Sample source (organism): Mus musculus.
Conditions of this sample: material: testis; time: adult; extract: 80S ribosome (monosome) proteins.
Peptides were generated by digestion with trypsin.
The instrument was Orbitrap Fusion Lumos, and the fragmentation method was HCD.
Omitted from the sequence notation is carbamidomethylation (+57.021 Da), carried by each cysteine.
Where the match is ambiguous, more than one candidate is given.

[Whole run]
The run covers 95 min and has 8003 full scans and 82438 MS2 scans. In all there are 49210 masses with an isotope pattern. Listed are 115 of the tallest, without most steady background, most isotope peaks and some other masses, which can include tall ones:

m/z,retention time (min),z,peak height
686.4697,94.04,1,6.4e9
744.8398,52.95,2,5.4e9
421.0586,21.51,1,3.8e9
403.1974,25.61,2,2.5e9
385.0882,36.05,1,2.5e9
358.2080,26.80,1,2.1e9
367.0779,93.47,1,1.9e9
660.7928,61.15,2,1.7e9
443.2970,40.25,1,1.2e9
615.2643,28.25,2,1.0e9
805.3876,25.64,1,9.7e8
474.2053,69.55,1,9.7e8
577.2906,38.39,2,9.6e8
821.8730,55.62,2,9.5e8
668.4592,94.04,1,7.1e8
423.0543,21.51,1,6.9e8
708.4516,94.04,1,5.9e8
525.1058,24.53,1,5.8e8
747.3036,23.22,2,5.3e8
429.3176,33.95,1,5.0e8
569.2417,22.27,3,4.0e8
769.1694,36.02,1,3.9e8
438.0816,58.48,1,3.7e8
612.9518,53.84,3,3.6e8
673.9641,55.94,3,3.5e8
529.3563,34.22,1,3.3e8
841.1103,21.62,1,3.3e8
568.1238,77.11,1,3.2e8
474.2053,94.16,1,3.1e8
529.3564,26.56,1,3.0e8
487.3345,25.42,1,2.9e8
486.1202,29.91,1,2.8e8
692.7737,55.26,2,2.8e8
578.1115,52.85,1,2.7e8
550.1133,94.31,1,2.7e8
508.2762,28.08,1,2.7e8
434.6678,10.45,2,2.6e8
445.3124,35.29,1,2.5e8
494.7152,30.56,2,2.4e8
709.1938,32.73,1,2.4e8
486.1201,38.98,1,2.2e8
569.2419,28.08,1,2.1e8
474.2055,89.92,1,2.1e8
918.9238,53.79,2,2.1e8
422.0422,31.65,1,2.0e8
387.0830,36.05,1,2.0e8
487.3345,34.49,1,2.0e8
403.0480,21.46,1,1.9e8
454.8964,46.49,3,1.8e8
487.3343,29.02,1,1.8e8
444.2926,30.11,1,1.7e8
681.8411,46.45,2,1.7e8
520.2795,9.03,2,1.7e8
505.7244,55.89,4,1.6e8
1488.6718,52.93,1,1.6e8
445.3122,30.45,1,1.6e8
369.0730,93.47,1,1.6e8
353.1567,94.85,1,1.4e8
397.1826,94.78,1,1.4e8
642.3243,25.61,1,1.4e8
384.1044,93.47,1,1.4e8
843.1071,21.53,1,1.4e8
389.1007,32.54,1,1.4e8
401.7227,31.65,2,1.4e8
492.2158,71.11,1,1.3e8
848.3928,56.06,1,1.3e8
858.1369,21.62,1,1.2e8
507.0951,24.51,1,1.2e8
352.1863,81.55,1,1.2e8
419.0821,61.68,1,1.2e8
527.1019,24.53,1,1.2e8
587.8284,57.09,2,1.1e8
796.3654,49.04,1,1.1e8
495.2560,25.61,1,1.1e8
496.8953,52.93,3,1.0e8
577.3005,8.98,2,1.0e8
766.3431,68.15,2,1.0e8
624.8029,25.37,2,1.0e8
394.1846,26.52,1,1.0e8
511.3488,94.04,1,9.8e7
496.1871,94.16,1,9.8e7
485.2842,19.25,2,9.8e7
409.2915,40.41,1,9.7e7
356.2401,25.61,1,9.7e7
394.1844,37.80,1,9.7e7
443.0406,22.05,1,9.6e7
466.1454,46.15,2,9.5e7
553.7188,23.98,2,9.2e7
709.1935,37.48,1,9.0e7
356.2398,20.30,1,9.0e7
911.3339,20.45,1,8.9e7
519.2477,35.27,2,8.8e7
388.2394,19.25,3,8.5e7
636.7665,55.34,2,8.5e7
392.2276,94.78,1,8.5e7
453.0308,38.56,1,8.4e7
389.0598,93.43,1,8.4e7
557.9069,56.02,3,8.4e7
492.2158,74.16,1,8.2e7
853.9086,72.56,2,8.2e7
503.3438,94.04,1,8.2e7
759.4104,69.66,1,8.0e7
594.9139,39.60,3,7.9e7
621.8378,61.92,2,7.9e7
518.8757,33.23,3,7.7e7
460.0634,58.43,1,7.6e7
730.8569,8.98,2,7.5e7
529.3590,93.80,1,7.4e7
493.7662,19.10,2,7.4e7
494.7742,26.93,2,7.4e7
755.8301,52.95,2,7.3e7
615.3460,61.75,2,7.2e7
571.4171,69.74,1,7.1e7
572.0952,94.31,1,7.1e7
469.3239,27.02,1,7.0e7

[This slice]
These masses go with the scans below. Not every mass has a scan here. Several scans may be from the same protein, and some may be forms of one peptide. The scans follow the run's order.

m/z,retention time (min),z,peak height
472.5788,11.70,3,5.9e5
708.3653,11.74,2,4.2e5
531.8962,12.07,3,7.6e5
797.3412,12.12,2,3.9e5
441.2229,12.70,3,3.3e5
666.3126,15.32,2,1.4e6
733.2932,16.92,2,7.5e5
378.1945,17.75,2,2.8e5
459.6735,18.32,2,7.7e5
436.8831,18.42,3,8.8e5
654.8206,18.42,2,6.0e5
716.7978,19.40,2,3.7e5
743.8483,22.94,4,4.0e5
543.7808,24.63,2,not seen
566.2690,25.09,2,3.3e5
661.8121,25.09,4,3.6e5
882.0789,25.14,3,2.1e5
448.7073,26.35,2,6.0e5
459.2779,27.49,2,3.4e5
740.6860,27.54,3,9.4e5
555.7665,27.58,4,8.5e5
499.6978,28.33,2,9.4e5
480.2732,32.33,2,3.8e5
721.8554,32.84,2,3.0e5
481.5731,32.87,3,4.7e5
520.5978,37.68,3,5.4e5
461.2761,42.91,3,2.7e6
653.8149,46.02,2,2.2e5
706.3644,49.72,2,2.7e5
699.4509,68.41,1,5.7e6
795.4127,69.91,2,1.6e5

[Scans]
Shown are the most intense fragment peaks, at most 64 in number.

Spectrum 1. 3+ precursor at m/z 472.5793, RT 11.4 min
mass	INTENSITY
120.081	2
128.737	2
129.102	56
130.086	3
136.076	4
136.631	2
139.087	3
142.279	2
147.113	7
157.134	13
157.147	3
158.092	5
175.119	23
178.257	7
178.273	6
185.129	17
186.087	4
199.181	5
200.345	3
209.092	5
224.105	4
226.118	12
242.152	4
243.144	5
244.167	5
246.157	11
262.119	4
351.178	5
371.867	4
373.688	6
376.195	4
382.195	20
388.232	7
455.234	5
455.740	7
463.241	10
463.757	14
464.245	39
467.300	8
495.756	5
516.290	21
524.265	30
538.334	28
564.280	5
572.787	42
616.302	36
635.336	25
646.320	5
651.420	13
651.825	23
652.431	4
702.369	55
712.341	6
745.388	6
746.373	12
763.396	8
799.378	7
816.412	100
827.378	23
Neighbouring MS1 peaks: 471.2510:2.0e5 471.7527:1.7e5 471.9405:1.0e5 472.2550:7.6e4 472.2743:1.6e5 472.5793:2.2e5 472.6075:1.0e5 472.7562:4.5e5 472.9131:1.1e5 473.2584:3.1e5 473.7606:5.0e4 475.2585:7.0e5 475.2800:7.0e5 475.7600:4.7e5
Fragment ions: [(157.134, "a2"), (158.092, "y1-NH3"), (175.119, "y1"), (185.129, "b2"), (244.167, "a3"), (246.157, "y2"), (382.195, "y11+++"), (495.756, "y9++"), (524.265, "y10++"), (564.280, "y11-NH3++"), (572.787, "y11++"), (616.302, "y12++"), (646.320, "y6"), (651.825, "y13++")]
Possible peptides:
  LASPGTSRPSSEAR (prob. 99%)
From: Thioredoxin reductase 3 (Txnrd3, Q99MD6)

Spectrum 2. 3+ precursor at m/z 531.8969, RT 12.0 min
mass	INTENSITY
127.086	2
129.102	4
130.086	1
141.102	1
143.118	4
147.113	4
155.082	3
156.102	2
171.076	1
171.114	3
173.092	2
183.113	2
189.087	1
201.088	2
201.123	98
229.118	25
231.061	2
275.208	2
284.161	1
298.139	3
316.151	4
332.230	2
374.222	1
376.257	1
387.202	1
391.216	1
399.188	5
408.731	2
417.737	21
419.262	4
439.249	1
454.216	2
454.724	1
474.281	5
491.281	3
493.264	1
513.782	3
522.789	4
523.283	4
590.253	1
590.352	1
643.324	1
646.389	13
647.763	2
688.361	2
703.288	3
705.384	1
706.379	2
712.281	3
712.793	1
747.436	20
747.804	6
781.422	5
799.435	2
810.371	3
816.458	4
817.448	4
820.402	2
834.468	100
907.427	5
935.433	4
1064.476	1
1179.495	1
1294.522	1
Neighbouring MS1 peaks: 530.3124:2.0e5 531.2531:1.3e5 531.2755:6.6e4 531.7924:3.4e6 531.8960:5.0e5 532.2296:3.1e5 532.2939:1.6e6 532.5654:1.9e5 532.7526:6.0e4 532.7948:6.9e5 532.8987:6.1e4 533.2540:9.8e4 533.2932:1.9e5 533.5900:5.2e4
Fragment ions: [(129.102, "y1-H2O"), (130.086, "y1-NH3"), (143.118, "a2"), (147.113, "y1"), (171.114, "b2"), (275.208, "y2"), (376.257, "y3"), (491.281, "y4"), (590.253, "y10++"), (590.352, "y5"), (647.763, "y11++"), (688.361, "y6-NH3"), (703.288, "y12-H2O++"), (705.384, "y6"), (712.281, "y12++"), (747.804, "y13++"), (820.402, "y7"), (935.433, "y8"), (1064.476, "y9"), (1179.495, "y10"), (1294.522, "y11")]
Possible peptides:
  VAEDDEDDDVDTKK (prob. 90%)
From: Prothymosin alpha (Ptma, P26350)

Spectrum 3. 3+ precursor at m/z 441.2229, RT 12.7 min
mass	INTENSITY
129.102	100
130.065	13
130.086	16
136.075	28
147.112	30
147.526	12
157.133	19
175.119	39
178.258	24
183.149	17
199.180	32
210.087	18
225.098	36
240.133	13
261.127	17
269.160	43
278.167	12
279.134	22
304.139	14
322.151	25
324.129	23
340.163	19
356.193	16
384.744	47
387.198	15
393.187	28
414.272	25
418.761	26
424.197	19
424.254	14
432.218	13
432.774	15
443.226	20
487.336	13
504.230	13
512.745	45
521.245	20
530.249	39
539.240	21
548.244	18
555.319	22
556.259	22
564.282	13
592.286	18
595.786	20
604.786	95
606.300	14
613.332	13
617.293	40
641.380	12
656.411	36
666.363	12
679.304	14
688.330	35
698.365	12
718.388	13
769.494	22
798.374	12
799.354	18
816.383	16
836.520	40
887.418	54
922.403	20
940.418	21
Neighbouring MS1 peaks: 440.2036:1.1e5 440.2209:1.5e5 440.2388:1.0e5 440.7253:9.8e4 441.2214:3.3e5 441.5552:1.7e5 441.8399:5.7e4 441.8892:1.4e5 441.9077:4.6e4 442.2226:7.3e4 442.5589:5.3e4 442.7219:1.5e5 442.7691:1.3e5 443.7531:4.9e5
Fragment ions: [(183.149, "a2"), (269.160, "y2"), (304.139, "int(PSH-H2O)"), (322.151, "int(PSH)"), (356.193, "y3"), (393.187, "int(PSHA)"), (424.197, "int(SHAQ)"), (443.226, "y4"), (504.230, "y10-NH3++"), (512.745, "y10++"), (521.245, "int(PSHAQ)"), (530.249, "y5"), (556.259, "y11++"), (592.286, "int(PSHAQA)"), (595.786, "b12++"), (604.786, "y12++"), (617.293, "y6"), (688.330, "y7"), (798.374, "y8-H2O"), (799.354, "y8-NH3"), (816.383, "y8"), (887.418, "y9")]
Possible peptides:
  IPSHAQASSSSHI (prob. 99%)
From: MAGE family member B6B1 (Mageb6b2, A2AHM1)

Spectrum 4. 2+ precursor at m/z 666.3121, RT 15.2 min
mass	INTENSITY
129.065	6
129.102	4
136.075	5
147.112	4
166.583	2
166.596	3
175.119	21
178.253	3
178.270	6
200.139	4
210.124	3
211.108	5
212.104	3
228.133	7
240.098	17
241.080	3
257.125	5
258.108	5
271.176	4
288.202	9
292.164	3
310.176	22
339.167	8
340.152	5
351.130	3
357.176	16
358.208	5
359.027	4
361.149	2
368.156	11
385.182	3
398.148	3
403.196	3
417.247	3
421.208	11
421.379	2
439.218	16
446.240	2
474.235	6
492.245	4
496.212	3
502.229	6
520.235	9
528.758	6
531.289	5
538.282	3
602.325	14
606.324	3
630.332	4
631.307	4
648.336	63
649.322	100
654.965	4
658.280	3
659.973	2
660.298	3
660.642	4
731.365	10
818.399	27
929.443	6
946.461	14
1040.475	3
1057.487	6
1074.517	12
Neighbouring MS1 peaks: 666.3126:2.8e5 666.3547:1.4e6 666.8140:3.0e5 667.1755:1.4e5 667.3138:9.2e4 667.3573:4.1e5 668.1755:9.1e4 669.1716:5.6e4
Fragment ions: [(175.119, "y1"), (240.098, "b2-H2O"), (241.080, "b2-NH3"), (258.108, "b2"), (271.176, "y2-NH3"), (288.202, "y2"), (339.167, "int(NEL-H2O)"), (357.176, "int(NEL)"), (368.156, "b3-H2O"), (385.182, "int(QQQ)"), (417.247, "y3"), (496.212, "b4-H2O"), (528.758, "y9-H2O++"), (531.289, "y4"), (602.325, "y5"), (731.365, "y6"), (818.399, "y7"), (946.461, "y8"), (1057.487, "y9-NH3"), (1074.517, "y9")]
Possible peptides:
  EQQQSEANELR (prob. 99%)
From: G kinase-anchoring protein 1 (Gkap1, Q9JMB0)

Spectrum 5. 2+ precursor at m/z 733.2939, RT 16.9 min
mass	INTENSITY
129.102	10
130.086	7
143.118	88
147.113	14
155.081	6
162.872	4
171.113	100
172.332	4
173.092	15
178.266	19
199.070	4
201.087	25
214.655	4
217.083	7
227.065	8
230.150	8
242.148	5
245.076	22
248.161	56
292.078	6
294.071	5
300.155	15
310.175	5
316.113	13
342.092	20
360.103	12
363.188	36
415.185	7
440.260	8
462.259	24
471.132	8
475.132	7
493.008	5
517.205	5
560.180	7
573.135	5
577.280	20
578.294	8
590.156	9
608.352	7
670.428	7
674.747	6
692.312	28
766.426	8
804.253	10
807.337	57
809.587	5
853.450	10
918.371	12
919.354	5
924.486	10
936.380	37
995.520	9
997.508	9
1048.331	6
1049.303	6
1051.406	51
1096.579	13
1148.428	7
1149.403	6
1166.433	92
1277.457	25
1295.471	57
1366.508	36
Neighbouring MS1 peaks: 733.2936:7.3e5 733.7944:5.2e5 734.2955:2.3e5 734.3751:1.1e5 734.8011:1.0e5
Relative to scan 2, this peptide measures about 128.10 Da lighter. Shared peaks include scan 2's b2 and y1. Moved by the same mass: scan 2's y3 to 248.161 (y2 here), y4 to 363.188 (y3 here), y5 to 462.259 (y4 here), y6 to 577.280 (y5 here), y7 to 692.312 (y6 here).
Fragment ions: [(129.102, "y1-H2O"), (130.086, "y1-NH3"), (143.118, "a2"), (147.113, "y1"), (171.113, "b2"), (173.092, "int(AE-CO)"), (199.070, "int(DT-H2O)"), (201.087, "int(AE)"), (217.083, "int(DT)"), (227.065, "int(ED-H2O)"), (230.150, "y2-H2O"), (245.076, "int(ED)"), (248.161, "y2"), (300.155, "b3"), (316.113, "int(AED)"), (342.092, "int(EDD-H2O)"), (360.103, "int(EDD)"), (363.188, "y3"), (415.185, "b4"), (462.259, "y4"), (475.132, "int(DDED)"), (517.205, "y9-H2O++"), (577.280, "y5"), (692.312, "y6"), (807.337, "y7"), (918.371, "y8-H2O"), (919.354, "y8-NH3"), (936.380, "y8"), (1051.406, "y9"), (1148.428, "y10-H2O"), (1149.403, "y10-NH3"), (1166.433, "y10"), (1277.457, "y11-H2O"), (1295.471, "y11"), (1366.508, "y12")]
Possible peptides:
  VAEDDEDDDVDTK (prob. 99%)
From: Prothymosin alpha (Ptma, P26350)

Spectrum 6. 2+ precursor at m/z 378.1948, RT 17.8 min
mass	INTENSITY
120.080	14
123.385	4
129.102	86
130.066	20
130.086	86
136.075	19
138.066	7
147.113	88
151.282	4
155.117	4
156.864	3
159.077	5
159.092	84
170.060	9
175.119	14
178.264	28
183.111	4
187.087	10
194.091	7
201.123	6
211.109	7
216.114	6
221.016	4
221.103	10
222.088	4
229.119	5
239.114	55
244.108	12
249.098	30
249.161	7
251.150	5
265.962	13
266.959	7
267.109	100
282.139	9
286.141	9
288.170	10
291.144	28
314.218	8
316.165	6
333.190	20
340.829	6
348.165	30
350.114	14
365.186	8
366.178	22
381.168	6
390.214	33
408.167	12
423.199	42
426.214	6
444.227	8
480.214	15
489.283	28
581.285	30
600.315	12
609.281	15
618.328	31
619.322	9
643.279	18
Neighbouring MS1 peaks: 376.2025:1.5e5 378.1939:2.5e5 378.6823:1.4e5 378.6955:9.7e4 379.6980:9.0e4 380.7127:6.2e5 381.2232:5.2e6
Fragment ions: [(175.119, "y1"), (251.150, "b2"), (316.165, "y3-NH3"), (333.190, "y3"), (348.165, "b3-H2O"), (366.178, "b3"), (390.214, "y4"), (423.199, "b4"), (600.315, "y6-H2O"), (618.328, "y6")]
Possible peptides:
  HLDGASR (prob. 90%)
From: Rab11 family-interacting protein 5 (Rab11fip5, Q6ZQ33)

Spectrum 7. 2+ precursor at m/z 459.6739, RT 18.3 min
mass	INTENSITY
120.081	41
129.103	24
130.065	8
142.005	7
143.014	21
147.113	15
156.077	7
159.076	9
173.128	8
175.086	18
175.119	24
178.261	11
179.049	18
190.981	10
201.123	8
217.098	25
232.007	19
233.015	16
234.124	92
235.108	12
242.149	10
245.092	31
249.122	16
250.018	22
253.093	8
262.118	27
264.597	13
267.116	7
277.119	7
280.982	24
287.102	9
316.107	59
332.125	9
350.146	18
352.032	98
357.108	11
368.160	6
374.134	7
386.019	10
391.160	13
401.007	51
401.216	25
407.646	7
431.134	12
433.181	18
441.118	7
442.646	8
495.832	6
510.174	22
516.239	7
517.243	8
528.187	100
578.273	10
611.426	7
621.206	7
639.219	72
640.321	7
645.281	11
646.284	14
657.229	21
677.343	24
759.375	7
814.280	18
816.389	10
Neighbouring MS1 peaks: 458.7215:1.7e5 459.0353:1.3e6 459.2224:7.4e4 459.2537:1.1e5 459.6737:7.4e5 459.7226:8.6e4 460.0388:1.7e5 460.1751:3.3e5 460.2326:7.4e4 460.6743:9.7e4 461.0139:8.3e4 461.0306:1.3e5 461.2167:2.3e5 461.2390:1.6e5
Fragment ions: [(120.081, "immonium F"), (179.049, "y1"), (234.124, "a2"), (245.092, "b2-NH3"), (249.122, "int(FE-CO)"), (253.093, "int(DH)"), (262.118, "b2"), (264.597, "y4++"), (277.119, "int(FE)"), (316.107, "y2"), (350.146, "int(PDH)"), (374.134, "b3-NH3"), (391.160, "b3"), (431.134, "y3"), (510.174, "y4-H2O"), (528.187, "y4"), (639.219, "y5-H2O"), (657.229, "y5")]
Possible peptides:
  NFEPDHC (prob. 98%)
From: G kinase-anchoring protein 1 (Gkap1, Q9JMB0)

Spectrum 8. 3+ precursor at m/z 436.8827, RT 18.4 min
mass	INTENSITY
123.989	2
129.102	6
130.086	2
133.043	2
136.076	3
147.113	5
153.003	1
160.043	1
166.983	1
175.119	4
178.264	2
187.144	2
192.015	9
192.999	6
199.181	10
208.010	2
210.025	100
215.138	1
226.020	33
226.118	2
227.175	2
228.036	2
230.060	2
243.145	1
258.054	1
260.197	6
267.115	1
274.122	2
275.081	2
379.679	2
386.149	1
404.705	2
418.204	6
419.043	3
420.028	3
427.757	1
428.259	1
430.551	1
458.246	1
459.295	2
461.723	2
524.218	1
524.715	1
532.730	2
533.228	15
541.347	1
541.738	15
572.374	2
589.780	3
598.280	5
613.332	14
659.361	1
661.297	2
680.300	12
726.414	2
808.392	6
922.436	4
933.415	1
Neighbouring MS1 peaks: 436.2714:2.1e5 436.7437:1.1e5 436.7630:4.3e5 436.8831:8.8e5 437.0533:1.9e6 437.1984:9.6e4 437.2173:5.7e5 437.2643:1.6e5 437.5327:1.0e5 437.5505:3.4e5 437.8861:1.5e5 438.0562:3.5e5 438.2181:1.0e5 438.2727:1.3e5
Fragment ions: [(133.043, "immonium C(cam)"), (175.119, "y1"), (199.181, "a2"), (227.175, "b2"), (267.115, "y4++"), (404.705, "y6++"), (418.204, "y3"), (461.723, "y7++"), (532.730, "y8-H2O++"), (533.228, "y4"), (541.738, "y8++"), (598.280, "y9++"), (680.300, "y5"), (808.392, "y6"), (922.436, "y7")]
Possible peptides:
  IICNKFDNER (prob. 99%)
From: Thioredoxin reductase 3 (Txnrd3, Q99MD6)

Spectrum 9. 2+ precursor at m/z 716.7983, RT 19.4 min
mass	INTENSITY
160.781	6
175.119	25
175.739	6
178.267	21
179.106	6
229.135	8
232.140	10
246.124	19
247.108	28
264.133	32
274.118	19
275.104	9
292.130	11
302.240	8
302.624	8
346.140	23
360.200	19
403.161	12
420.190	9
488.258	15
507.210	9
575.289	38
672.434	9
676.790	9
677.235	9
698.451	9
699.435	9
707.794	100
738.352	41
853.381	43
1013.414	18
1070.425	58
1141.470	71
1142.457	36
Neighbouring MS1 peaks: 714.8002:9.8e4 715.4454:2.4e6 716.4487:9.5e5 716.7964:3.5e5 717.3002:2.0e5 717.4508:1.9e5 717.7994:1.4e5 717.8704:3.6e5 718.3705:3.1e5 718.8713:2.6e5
Fragment ions: [(175.119, "y1"), (232.140, "y2"), (264.133, "a2"), (274.118, "b2-H2O"), (275.104, "b2-NH3"), (292.130, "b2"), (346.140, "b3-NH3"), (360.200, "y3"), (403.161, "b4-NH3"), (420.190, "b4"), (488.258, "y4"), (507.210, "y8++"), (575.289, "y5"), (677.235, "b6-H2O"), (707.794, "precursor-H2O++"), (738.352, "y6"), (853.381, "y7"), (1013.414, "y8"), (1070.425, "y9"), (1141.470, "y10")]
Possible peptides:
  QYAGCDYSQQGR (prob. 99%)
From: Protein YIPF5 (Yipf5, Q9EQQ2)

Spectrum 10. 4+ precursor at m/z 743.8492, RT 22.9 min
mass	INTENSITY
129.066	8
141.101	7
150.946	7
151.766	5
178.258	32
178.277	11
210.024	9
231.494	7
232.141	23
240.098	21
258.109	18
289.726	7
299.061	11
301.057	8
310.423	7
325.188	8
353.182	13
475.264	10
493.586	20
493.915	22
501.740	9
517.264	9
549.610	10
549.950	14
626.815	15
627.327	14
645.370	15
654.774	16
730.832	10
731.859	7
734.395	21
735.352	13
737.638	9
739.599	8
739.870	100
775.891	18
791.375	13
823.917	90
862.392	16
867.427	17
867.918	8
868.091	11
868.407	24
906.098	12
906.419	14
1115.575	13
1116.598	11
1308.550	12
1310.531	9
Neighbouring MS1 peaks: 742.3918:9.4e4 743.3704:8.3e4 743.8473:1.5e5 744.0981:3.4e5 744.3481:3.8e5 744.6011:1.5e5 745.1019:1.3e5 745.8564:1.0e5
Fragment ions: [(232.141, "y2"), (240.098, "b2-H2O"), (258.109, "b2"), (353.182, "b3-H2O"), (475.264, "y4"), (493.586, "y13+++"), (493.915, "y13+++ M+1"), (517.264, "y14+++"), (549.610, "y15+++"), (626.815, "y11++"), (645.370, "y6"), (654.774, "b12-H2O++"), (739.599, "precursor-NH3++++"), (739.870, "y13++"), (791.375, "y22+++"), (823.917, "y15++"), (867.427, "y16++"), (1115.575, "y10"), (1308.550, "b12-H2O")]
Possible peptides:
  EQLTEHNGTDNSPAPEHNQEVGLKDGR (prob. 90%)
From: G kinase-anchoring protein 1 (Gkap1, Q9JMB0)

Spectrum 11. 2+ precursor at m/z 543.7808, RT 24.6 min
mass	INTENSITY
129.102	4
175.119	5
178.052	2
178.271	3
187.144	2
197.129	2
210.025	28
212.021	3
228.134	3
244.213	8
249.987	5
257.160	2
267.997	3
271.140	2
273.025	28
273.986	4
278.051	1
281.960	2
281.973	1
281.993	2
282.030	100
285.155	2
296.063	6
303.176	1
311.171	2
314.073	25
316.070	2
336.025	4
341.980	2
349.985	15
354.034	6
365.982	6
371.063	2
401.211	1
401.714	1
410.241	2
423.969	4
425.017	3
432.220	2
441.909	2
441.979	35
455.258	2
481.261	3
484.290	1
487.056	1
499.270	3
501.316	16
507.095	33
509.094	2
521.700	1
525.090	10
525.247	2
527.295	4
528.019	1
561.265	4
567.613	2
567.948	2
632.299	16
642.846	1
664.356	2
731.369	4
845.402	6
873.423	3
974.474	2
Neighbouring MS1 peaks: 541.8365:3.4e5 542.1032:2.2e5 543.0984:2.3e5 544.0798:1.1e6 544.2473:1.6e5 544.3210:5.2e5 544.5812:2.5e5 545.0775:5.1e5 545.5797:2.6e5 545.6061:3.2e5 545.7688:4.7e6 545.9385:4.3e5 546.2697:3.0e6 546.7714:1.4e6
Fragment ions: [(175.119, "y1"), (303.176, "y3"), (432.220, "y4"), (455.258, "b5"), (561.265, "y5"), (632.299, "y6"), (731.369, "y7"), (845.402, "y8")]
Possible peptides:
  AGLNVAEEGAR (prob. 90%)
From: Phospholipase B1, membrane-associated (Plb1, Q3TTY0)

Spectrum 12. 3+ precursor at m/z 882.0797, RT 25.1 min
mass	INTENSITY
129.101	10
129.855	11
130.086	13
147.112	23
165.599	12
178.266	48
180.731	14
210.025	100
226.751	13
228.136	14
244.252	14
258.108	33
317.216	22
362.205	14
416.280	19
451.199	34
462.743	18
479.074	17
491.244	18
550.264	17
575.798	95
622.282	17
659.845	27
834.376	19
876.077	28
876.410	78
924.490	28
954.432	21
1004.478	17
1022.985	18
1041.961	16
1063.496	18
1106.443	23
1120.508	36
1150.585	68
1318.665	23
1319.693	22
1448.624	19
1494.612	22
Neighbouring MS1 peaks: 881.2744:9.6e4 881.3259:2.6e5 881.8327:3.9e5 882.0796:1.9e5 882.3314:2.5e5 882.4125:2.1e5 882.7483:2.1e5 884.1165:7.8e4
Relative to scan 10, the neutral mass is about 328.15 Da lighter. Recurring here: scan 10's b2. Shifted by that mass, divided by the ion's charge: scan 10's y4 to 147.112 (y1 here), y6 to 317.216 (y3 here), y11++ to 462.743 (y8++ here), y13++ to 575.798 (y10++ here), y15++ to 659.845 (y12++ here).
Fragment ions: [(129.101, "y1-H2O"), (130.086, "y1-NH3"), (147.112, "y1"), (258.108, "b2"), (317.216, "y3"), (416.280, "y4"), (462.743, "y8++"), (575.798, "y10++"), (659.845, "y12++"), (834.376, "b7-H2O"), (876.077, "precursor-H2O+++"), (876.410, "precursor-NH3+++"), (924.490, "y8"), (1041.961, "b19-NH3++"), (1106.443, "b20-NH3++"), (1150.585, "y10"), (1318.665, "y12")]
Possible peptides:
  EQLTEHNGTDNSPAPEHNQEVGLK (prob. 90%)
From: G kinase-anchoring protein 1 (Gkap1, Q9JMB0)

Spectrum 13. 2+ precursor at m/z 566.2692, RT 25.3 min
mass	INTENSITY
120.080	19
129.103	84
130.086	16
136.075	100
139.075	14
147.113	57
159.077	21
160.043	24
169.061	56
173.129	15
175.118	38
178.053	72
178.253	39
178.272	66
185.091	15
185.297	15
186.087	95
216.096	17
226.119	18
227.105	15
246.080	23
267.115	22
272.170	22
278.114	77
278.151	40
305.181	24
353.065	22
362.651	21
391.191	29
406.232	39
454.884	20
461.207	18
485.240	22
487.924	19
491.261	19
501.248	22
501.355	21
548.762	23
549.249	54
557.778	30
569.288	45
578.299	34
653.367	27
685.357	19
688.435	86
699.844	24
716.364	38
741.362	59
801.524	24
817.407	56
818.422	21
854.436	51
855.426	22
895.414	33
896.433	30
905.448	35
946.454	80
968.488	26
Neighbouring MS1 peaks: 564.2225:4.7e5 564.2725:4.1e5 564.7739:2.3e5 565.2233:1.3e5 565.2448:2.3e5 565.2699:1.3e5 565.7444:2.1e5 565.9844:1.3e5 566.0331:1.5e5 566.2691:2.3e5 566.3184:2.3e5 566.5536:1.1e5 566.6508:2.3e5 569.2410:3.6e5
Fragment ions: [(120.080, "immonium F"), (129.103, "y1-H2O"), (130.086, "y1-NH3"), (136.075, "immonium Y"), (147.113, "y1"), (169.061, "b2-NH3"), (186.087, "b2"), (305.181, "y3"), (406.232, "y4"), (569.288, "y5"), (716.364, "y6"), (817.407, "y7"), (946.454, "y8")]
Possible peptides:
  GQETFYTASK (prob. 99%)
From: Thioredoxin reductase 3 (Txnrd3, Q99MD6)

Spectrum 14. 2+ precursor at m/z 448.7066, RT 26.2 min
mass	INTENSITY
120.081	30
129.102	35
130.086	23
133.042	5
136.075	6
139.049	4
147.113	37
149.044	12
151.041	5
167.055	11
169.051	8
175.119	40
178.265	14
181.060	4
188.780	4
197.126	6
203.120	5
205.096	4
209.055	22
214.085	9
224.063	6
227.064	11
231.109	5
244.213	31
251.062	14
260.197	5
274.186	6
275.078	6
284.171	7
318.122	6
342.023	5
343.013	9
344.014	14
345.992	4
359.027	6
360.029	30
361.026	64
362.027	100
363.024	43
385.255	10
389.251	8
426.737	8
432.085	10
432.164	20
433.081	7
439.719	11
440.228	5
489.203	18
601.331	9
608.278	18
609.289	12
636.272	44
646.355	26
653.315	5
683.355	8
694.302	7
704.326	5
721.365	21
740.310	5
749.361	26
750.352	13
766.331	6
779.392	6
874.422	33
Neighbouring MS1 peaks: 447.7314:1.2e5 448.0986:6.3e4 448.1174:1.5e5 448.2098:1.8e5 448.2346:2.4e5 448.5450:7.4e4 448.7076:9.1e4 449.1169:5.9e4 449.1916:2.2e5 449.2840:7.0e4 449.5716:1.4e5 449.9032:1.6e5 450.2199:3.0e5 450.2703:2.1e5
Fragment ions: no ion series assigned
Possible peptides: none found

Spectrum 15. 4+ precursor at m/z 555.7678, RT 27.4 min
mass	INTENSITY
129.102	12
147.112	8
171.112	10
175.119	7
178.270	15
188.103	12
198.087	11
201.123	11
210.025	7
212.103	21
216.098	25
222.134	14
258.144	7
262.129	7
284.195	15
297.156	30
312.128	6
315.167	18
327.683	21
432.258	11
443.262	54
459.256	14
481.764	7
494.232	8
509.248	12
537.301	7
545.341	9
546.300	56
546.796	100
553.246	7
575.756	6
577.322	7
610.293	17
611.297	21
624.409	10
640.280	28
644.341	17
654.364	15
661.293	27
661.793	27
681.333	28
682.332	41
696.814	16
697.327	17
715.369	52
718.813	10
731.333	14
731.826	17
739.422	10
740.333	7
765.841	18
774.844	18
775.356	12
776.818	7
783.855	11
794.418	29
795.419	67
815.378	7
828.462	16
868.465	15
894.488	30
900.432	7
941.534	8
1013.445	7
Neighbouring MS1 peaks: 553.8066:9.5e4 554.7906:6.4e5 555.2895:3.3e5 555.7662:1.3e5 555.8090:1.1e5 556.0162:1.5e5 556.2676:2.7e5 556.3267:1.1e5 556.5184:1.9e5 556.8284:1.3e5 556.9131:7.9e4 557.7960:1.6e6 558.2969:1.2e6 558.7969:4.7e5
Fragment ions: [(129.102, "y1-H2O"), (147.112, "y1"), (222.134, "y4++"), (258.144, "y2-NH3"), (297.156, "int(PAQ)"), (312.128, "b3"), (327.683, "y6++"), (443.262, "y4"), (494.232, "b5-H2O"), (575.756, "b10++"), (640.280, "b11++"), (654.364, "y6"), (696.814, "b12++"), (731.333, "b13-H2O++"), (731.826, "b13-NH3++"), (740.333, "b13++"), (774.844, "b14-H2O++"), (783.855, "b14++"), (1013.445, "b9")]
Possible peptides:
  SSHSICNVQHELSSPNPAQK (prob. 90%)
From: G kinase-anchoring protein 1 (Gkap1, Q9JMB0)
Further peaks fit a co-eluting peptide: NTVIATGGYGR/2 at m/z 554.79, with y1 175.119, b2 216.098, b3 315.167, y5 509.248, y6 610.293, y7 681.333, y8 794.418

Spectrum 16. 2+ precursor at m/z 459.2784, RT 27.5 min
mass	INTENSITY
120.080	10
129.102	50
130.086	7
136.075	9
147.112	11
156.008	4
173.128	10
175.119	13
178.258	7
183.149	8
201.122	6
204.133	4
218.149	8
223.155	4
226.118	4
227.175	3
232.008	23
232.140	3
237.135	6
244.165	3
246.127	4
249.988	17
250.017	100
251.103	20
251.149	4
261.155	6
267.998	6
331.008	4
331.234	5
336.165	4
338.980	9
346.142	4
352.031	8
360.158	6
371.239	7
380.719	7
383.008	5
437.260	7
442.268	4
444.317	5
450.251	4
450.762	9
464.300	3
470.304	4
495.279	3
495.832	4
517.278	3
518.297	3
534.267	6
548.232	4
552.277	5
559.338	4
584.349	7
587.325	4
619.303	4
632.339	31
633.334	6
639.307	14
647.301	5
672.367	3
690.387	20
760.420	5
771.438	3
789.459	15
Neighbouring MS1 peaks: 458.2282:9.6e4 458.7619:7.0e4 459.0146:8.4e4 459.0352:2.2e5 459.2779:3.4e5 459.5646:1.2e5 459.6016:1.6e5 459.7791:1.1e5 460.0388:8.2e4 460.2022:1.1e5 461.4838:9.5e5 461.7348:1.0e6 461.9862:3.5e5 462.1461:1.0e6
Fragment ions: [(129.102, "y1-H2O"), (130.086, "y1-NH3"), (147.112, "y1"), (201.122, "y2-NH3"), (218.149, "y2"), (331.234, "y3"), (444.317, "y4"), (450.762, "precursor-NH3++"), (559.338, "y5"), (587.325, "b5"), (672.367, "y6-H2O"), (690.387, "y6"), (771.438, "b7"), (789.459, "y7")]
Possible peptides:
  KVMDILAK (prob. 99%)
From: MAGE family member B6B1 (Mageb6b2, A2AHM1)

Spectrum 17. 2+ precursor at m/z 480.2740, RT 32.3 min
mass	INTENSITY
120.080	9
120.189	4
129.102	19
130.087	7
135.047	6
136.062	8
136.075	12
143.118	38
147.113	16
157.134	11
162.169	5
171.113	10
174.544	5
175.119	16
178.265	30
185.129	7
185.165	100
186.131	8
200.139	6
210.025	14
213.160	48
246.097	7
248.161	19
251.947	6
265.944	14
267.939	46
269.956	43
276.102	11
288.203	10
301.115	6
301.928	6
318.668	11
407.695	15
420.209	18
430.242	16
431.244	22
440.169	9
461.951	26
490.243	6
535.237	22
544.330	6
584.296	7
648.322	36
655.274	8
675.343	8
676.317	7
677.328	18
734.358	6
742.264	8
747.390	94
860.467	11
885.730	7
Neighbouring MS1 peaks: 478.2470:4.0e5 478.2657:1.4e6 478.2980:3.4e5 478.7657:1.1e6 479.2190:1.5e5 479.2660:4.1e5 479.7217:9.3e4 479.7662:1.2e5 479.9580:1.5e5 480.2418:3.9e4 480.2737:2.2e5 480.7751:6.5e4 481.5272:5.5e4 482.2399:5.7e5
Fragment ions: [(129.102, "y1-H2O"), (130.087, "y1-NH3"), (147.113, "y1"), (185.165, "a2"), (213.160, "b2"), (248.161, "y2"), (420.209, "y4"), (535.237, "y5"), (648.322, "y6"), (747.390, "y7"), (860.467, "y8")]
Possible peptides:
  VIVLDGDTK (prob. 99%)
From: Transketolase-like protein 2 (Tktl2, Q9D4D4)

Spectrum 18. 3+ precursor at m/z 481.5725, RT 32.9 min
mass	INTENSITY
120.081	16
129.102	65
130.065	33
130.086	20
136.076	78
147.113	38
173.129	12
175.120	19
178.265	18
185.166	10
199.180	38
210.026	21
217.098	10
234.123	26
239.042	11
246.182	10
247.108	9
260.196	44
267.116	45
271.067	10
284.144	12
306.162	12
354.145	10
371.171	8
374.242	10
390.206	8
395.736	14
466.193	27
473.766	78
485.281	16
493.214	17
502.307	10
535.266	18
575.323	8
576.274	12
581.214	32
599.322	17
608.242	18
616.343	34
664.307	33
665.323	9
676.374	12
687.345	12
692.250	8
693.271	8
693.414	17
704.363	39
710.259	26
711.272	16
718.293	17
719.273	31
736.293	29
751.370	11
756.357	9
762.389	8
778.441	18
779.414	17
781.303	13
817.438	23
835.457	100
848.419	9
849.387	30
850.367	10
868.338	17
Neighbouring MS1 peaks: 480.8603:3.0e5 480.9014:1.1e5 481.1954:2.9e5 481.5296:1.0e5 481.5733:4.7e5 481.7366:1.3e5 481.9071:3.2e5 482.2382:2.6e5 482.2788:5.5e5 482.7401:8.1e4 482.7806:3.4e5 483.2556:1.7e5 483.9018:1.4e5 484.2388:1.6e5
Fragment ions: [(129.102, "y1-H2O"), (130.086, "y1-NH3"), (136.076, "immonium Y"), (147.113, "y1"), (246.182, "y2"), (374.242, "y3"), (390.206, "y6++"), (485.281, "y4-NH3"), (502.307, "y4"), (535.266, "b4"), (576.274, "y9++"), (599.322, "y5-NH3"), (616.343, "y5"), (664.307, "b5"), (762.389, "y6-NH3"), (779.414, "y6")]
Possible peptides:
  KYGWEYNQQVK (prob. 99%)
From: Thioredoxin reductase 3 (Txnrd3, Q99MD6)
Further peaks fit a co-eluting peptide: KGEIFELK/2 at m/z 482.28, with y2 260.196, b5 575.323, b6 704.363, y6 778.441, y7 835.457

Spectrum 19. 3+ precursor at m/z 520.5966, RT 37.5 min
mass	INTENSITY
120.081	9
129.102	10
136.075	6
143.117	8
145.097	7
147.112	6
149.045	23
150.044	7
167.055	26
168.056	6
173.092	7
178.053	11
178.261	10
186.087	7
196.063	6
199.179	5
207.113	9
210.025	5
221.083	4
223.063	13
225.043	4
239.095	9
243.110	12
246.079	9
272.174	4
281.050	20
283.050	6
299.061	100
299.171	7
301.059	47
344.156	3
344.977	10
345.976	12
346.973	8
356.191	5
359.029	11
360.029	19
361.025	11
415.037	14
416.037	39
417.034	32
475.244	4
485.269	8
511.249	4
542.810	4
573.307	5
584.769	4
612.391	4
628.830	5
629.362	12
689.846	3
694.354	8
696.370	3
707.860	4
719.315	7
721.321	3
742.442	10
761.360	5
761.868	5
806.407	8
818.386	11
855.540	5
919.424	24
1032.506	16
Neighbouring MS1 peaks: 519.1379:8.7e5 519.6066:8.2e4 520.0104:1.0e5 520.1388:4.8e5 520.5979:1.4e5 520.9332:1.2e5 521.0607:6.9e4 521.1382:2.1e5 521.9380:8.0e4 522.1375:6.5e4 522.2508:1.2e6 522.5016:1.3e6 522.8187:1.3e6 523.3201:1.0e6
Fragment ions: [(136.075, "immonium Y"), (145.097, "a2"), (173.092, "b2"), (475.244, "y3"), (511.249, "b6-NH3"), (573.307, "y9++"), (694.354, "y12++"), (719.315, "y5"), (818.386, "y6"), (919.424, "y7"), (1032.506, "y8")]
Possible peptides:
  ATGGQIITVEDHYR (prob. 90%)
From: Transketolase-like protein 2 (Tktl2, Q9D4D4)

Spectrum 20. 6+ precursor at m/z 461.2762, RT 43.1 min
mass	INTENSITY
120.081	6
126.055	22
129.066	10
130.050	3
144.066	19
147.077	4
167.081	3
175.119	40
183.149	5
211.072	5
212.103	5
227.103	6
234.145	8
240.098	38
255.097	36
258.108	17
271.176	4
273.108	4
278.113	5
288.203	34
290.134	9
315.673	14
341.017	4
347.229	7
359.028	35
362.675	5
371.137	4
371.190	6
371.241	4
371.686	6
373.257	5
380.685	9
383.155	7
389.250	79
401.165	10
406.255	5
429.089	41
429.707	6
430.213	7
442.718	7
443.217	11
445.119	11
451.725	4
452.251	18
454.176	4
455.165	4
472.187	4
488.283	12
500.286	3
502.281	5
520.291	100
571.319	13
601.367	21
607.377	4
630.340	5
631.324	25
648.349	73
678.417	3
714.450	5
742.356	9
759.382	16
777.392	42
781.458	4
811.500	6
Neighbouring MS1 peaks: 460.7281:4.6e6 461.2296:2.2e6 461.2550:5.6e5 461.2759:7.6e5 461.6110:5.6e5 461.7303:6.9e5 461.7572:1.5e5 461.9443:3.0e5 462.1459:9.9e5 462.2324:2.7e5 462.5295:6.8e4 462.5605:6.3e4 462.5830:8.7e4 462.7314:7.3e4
Fragment ions: no ion series assigned
Possible peptides: no reliable match

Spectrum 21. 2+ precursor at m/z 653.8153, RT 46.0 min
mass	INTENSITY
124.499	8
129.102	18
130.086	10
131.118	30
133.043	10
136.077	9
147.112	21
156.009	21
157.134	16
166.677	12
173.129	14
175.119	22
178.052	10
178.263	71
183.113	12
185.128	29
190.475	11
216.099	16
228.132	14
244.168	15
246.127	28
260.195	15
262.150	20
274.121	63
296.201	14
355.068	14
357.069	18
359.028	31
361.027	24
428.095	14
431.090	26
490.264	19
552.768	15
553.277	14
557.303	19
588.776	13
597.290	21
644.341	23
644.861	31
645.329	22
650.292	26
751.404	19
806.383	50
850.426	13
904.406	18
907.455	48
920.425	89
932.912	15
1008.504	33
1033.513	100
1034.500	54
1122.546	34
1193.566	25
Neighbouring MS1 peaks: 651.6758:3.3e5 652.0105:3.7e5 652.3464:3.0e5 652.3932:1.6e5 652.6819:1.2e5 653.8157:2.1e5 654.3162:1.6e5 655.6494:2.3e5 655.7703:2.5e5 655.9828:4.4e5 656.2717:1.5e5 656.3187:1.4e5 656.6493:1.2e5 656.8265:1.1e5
Fragment ions: [(133.043, "immonium C(cam)"), (175.119, "y1"), (246.127, "a2"), (262.150, "y2"), (274.121, "b2"), (490.264, "y4"), (650.292, "y5"), (806.383, "y7"), (920.425, "y8"), (1033.513, "y9")]
Possible peptides:
  ICLNGVCVESR (prob. 99%)
From: Disintegrin and metalloproteinase domain-containing protein 32 (Adam32, Q8K410)

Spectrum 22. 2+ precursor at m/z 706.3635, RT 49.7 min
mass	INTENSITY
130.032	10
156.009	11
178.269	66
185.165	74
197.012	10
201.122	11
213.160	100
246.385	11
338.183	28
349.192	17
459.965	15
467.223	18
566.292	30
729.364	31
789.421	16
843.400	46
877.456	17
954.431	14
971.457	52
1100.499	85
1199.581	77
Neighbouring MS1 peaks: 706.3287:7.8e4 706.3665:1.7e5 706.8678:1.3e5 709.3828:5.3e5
Fragment ions: [(185.165, "a2"), (213.160, "b2"), (338.183, "y2"), (467.223, "y3"), (566.292, "y4"), (843.400, "y6"), (954.431, "y7-NH3"), (971.457, "y7"), (1100.499, "y8")]
Possible peptides:
  VLVEQNYVEYR (prob. 99%)
From: MAGE family member B6B1 (Mageb6b2, A2AHM1)

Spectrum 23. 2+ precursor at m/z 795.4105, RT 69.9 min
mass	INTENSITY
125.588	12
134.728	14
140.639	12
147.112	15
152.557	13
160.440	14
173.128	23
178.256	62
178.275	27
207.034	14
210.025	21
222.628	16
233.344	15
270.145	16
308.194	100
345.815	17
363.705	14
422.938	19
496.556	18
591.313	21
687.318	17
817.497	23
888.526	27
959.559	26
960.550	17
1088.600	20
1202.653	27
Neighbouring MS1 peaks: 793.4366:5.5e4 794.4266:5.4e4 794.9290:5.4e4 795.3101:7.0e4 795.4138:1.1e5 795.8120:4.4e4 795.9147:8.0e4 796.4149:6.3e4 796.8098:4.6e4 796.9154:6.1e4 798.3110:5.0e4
Fragment ions: [(147.112, "y1"), (591.313, "y5"), (817.497, "y7"), (888.526, "y8"), (959.559, "y9"), (1088.600, "y10"), (1202.653, "y11")]
Possible peptides:
  TGTQNEAALLALMEK (prob. 99%)
From: Probable RNA-binding protein 46 (Rbm46, P86049)

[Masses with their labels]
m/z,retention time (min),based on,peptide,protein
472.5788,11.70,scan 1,LASPGTSRPSSEAR,Txnrd3
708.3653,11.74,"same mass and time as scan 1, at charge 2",LASPGTSRPSSEAR,Txnrd3
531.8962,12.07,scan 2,VAEDDEDDDVDTKK,Ptma
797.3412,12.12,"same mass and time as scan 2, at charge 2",VAEDDEDDDVDTKK,Ptma
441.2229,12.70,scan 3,IPSHAQASSSSHI,Mageb6b2
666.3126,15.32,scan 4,EQQQSEANELR,Gkap1
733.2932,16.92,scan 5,VAEDDEDDDVDTK,Ptma
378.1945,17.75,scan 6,HLDGASR,Rab11fip5
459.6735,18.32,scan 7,NFEPDHC,Gkap1
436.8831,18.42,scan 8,IICNKFDNER,Txnrd3
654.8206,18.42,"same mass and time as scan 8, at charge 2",IICNKFDNER,Txnrd3
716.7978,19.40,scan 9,QYAGCDYSQQGR,Yipf5
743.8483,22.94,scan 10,EQLTEHNGTDNSPAPEHNQEVGLKDGR,Gkap1
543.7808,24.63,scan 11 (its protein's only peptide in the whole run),AGLNVAEEGAR,Plb1 (rests on one peptide)
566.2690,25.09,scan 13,GQETFYTASK,Txnrd3
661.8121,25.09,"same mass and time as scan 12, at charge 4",EQLTEHNGTDNSPAPEHNQEVGLK,Gkap1
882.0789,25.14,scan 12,EQLTEHNGTDNSPAPEHNQEVGLK,Gkap1
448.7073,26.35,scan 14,unassigned,-
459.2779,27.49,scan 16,KVMDILAK,Mageb6b2
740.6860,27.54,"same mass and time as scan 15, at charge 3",SSHSICNVQHELSSPNPAQK,Gkap1
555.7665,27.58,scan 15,SSHSICNVQHELSSPNPAQK,Gkap1
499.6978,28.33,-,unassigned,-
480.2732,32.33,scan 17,VIVLDGDTK,Tktl2
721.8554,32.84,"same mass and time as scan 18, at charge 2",KYGWEYNQQVK,Txnrd3
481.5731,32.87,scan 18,KYGWEYNQQVK,Txnrd3
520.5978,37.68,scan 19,ATGGQIITVEDHYR,Tktl2
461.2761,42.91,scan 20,unassigned,-
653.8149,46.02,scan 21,ICLNGVCVESR,Adam32
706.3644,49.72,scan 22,VLVEQNYVEYR,Mageb6b2
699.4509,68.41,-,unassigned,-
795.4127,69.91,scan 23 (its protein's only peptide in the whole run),TGTQNEAALLALMEK,Rbm46 (rests on one peptide)

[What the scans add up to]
- Scans 1, 8, 13 and 18: 4 peptides of Thioredoxin reductase 3 (Txnrd3, Q99MD6). These scans cover residues 48-61, 238-248, 300-309 and 578-587 of its 652 residues.
- Scans 2 and 5: 2 peptides of Prothymosin alpha (Ptma, P26350). These scans cover residues 91-104 of its 111 residues.
- Scans 3, 16 and 22: 3 peptides of MAGE family member B6B1 (Mageb6b2, A2AHM1). These scans cover residues 251-261, 287-294 and 332-344 of its 344 residues.
- Scans 4, 7, 10, 12 and 15: 5 peptides of G kinase-anchoring protein 1 (Gkap1, Q9JMB0). These scans cover residues 64-74, 85-104, 228-254 and 359-365 of its 366 residues.
- Scans 17 and 19: 2 peptides of Transketolase-like protein 2 (Tktl2, Q9D4D4). These scans cover residues 340-348 and 556-569 of its 627 residues.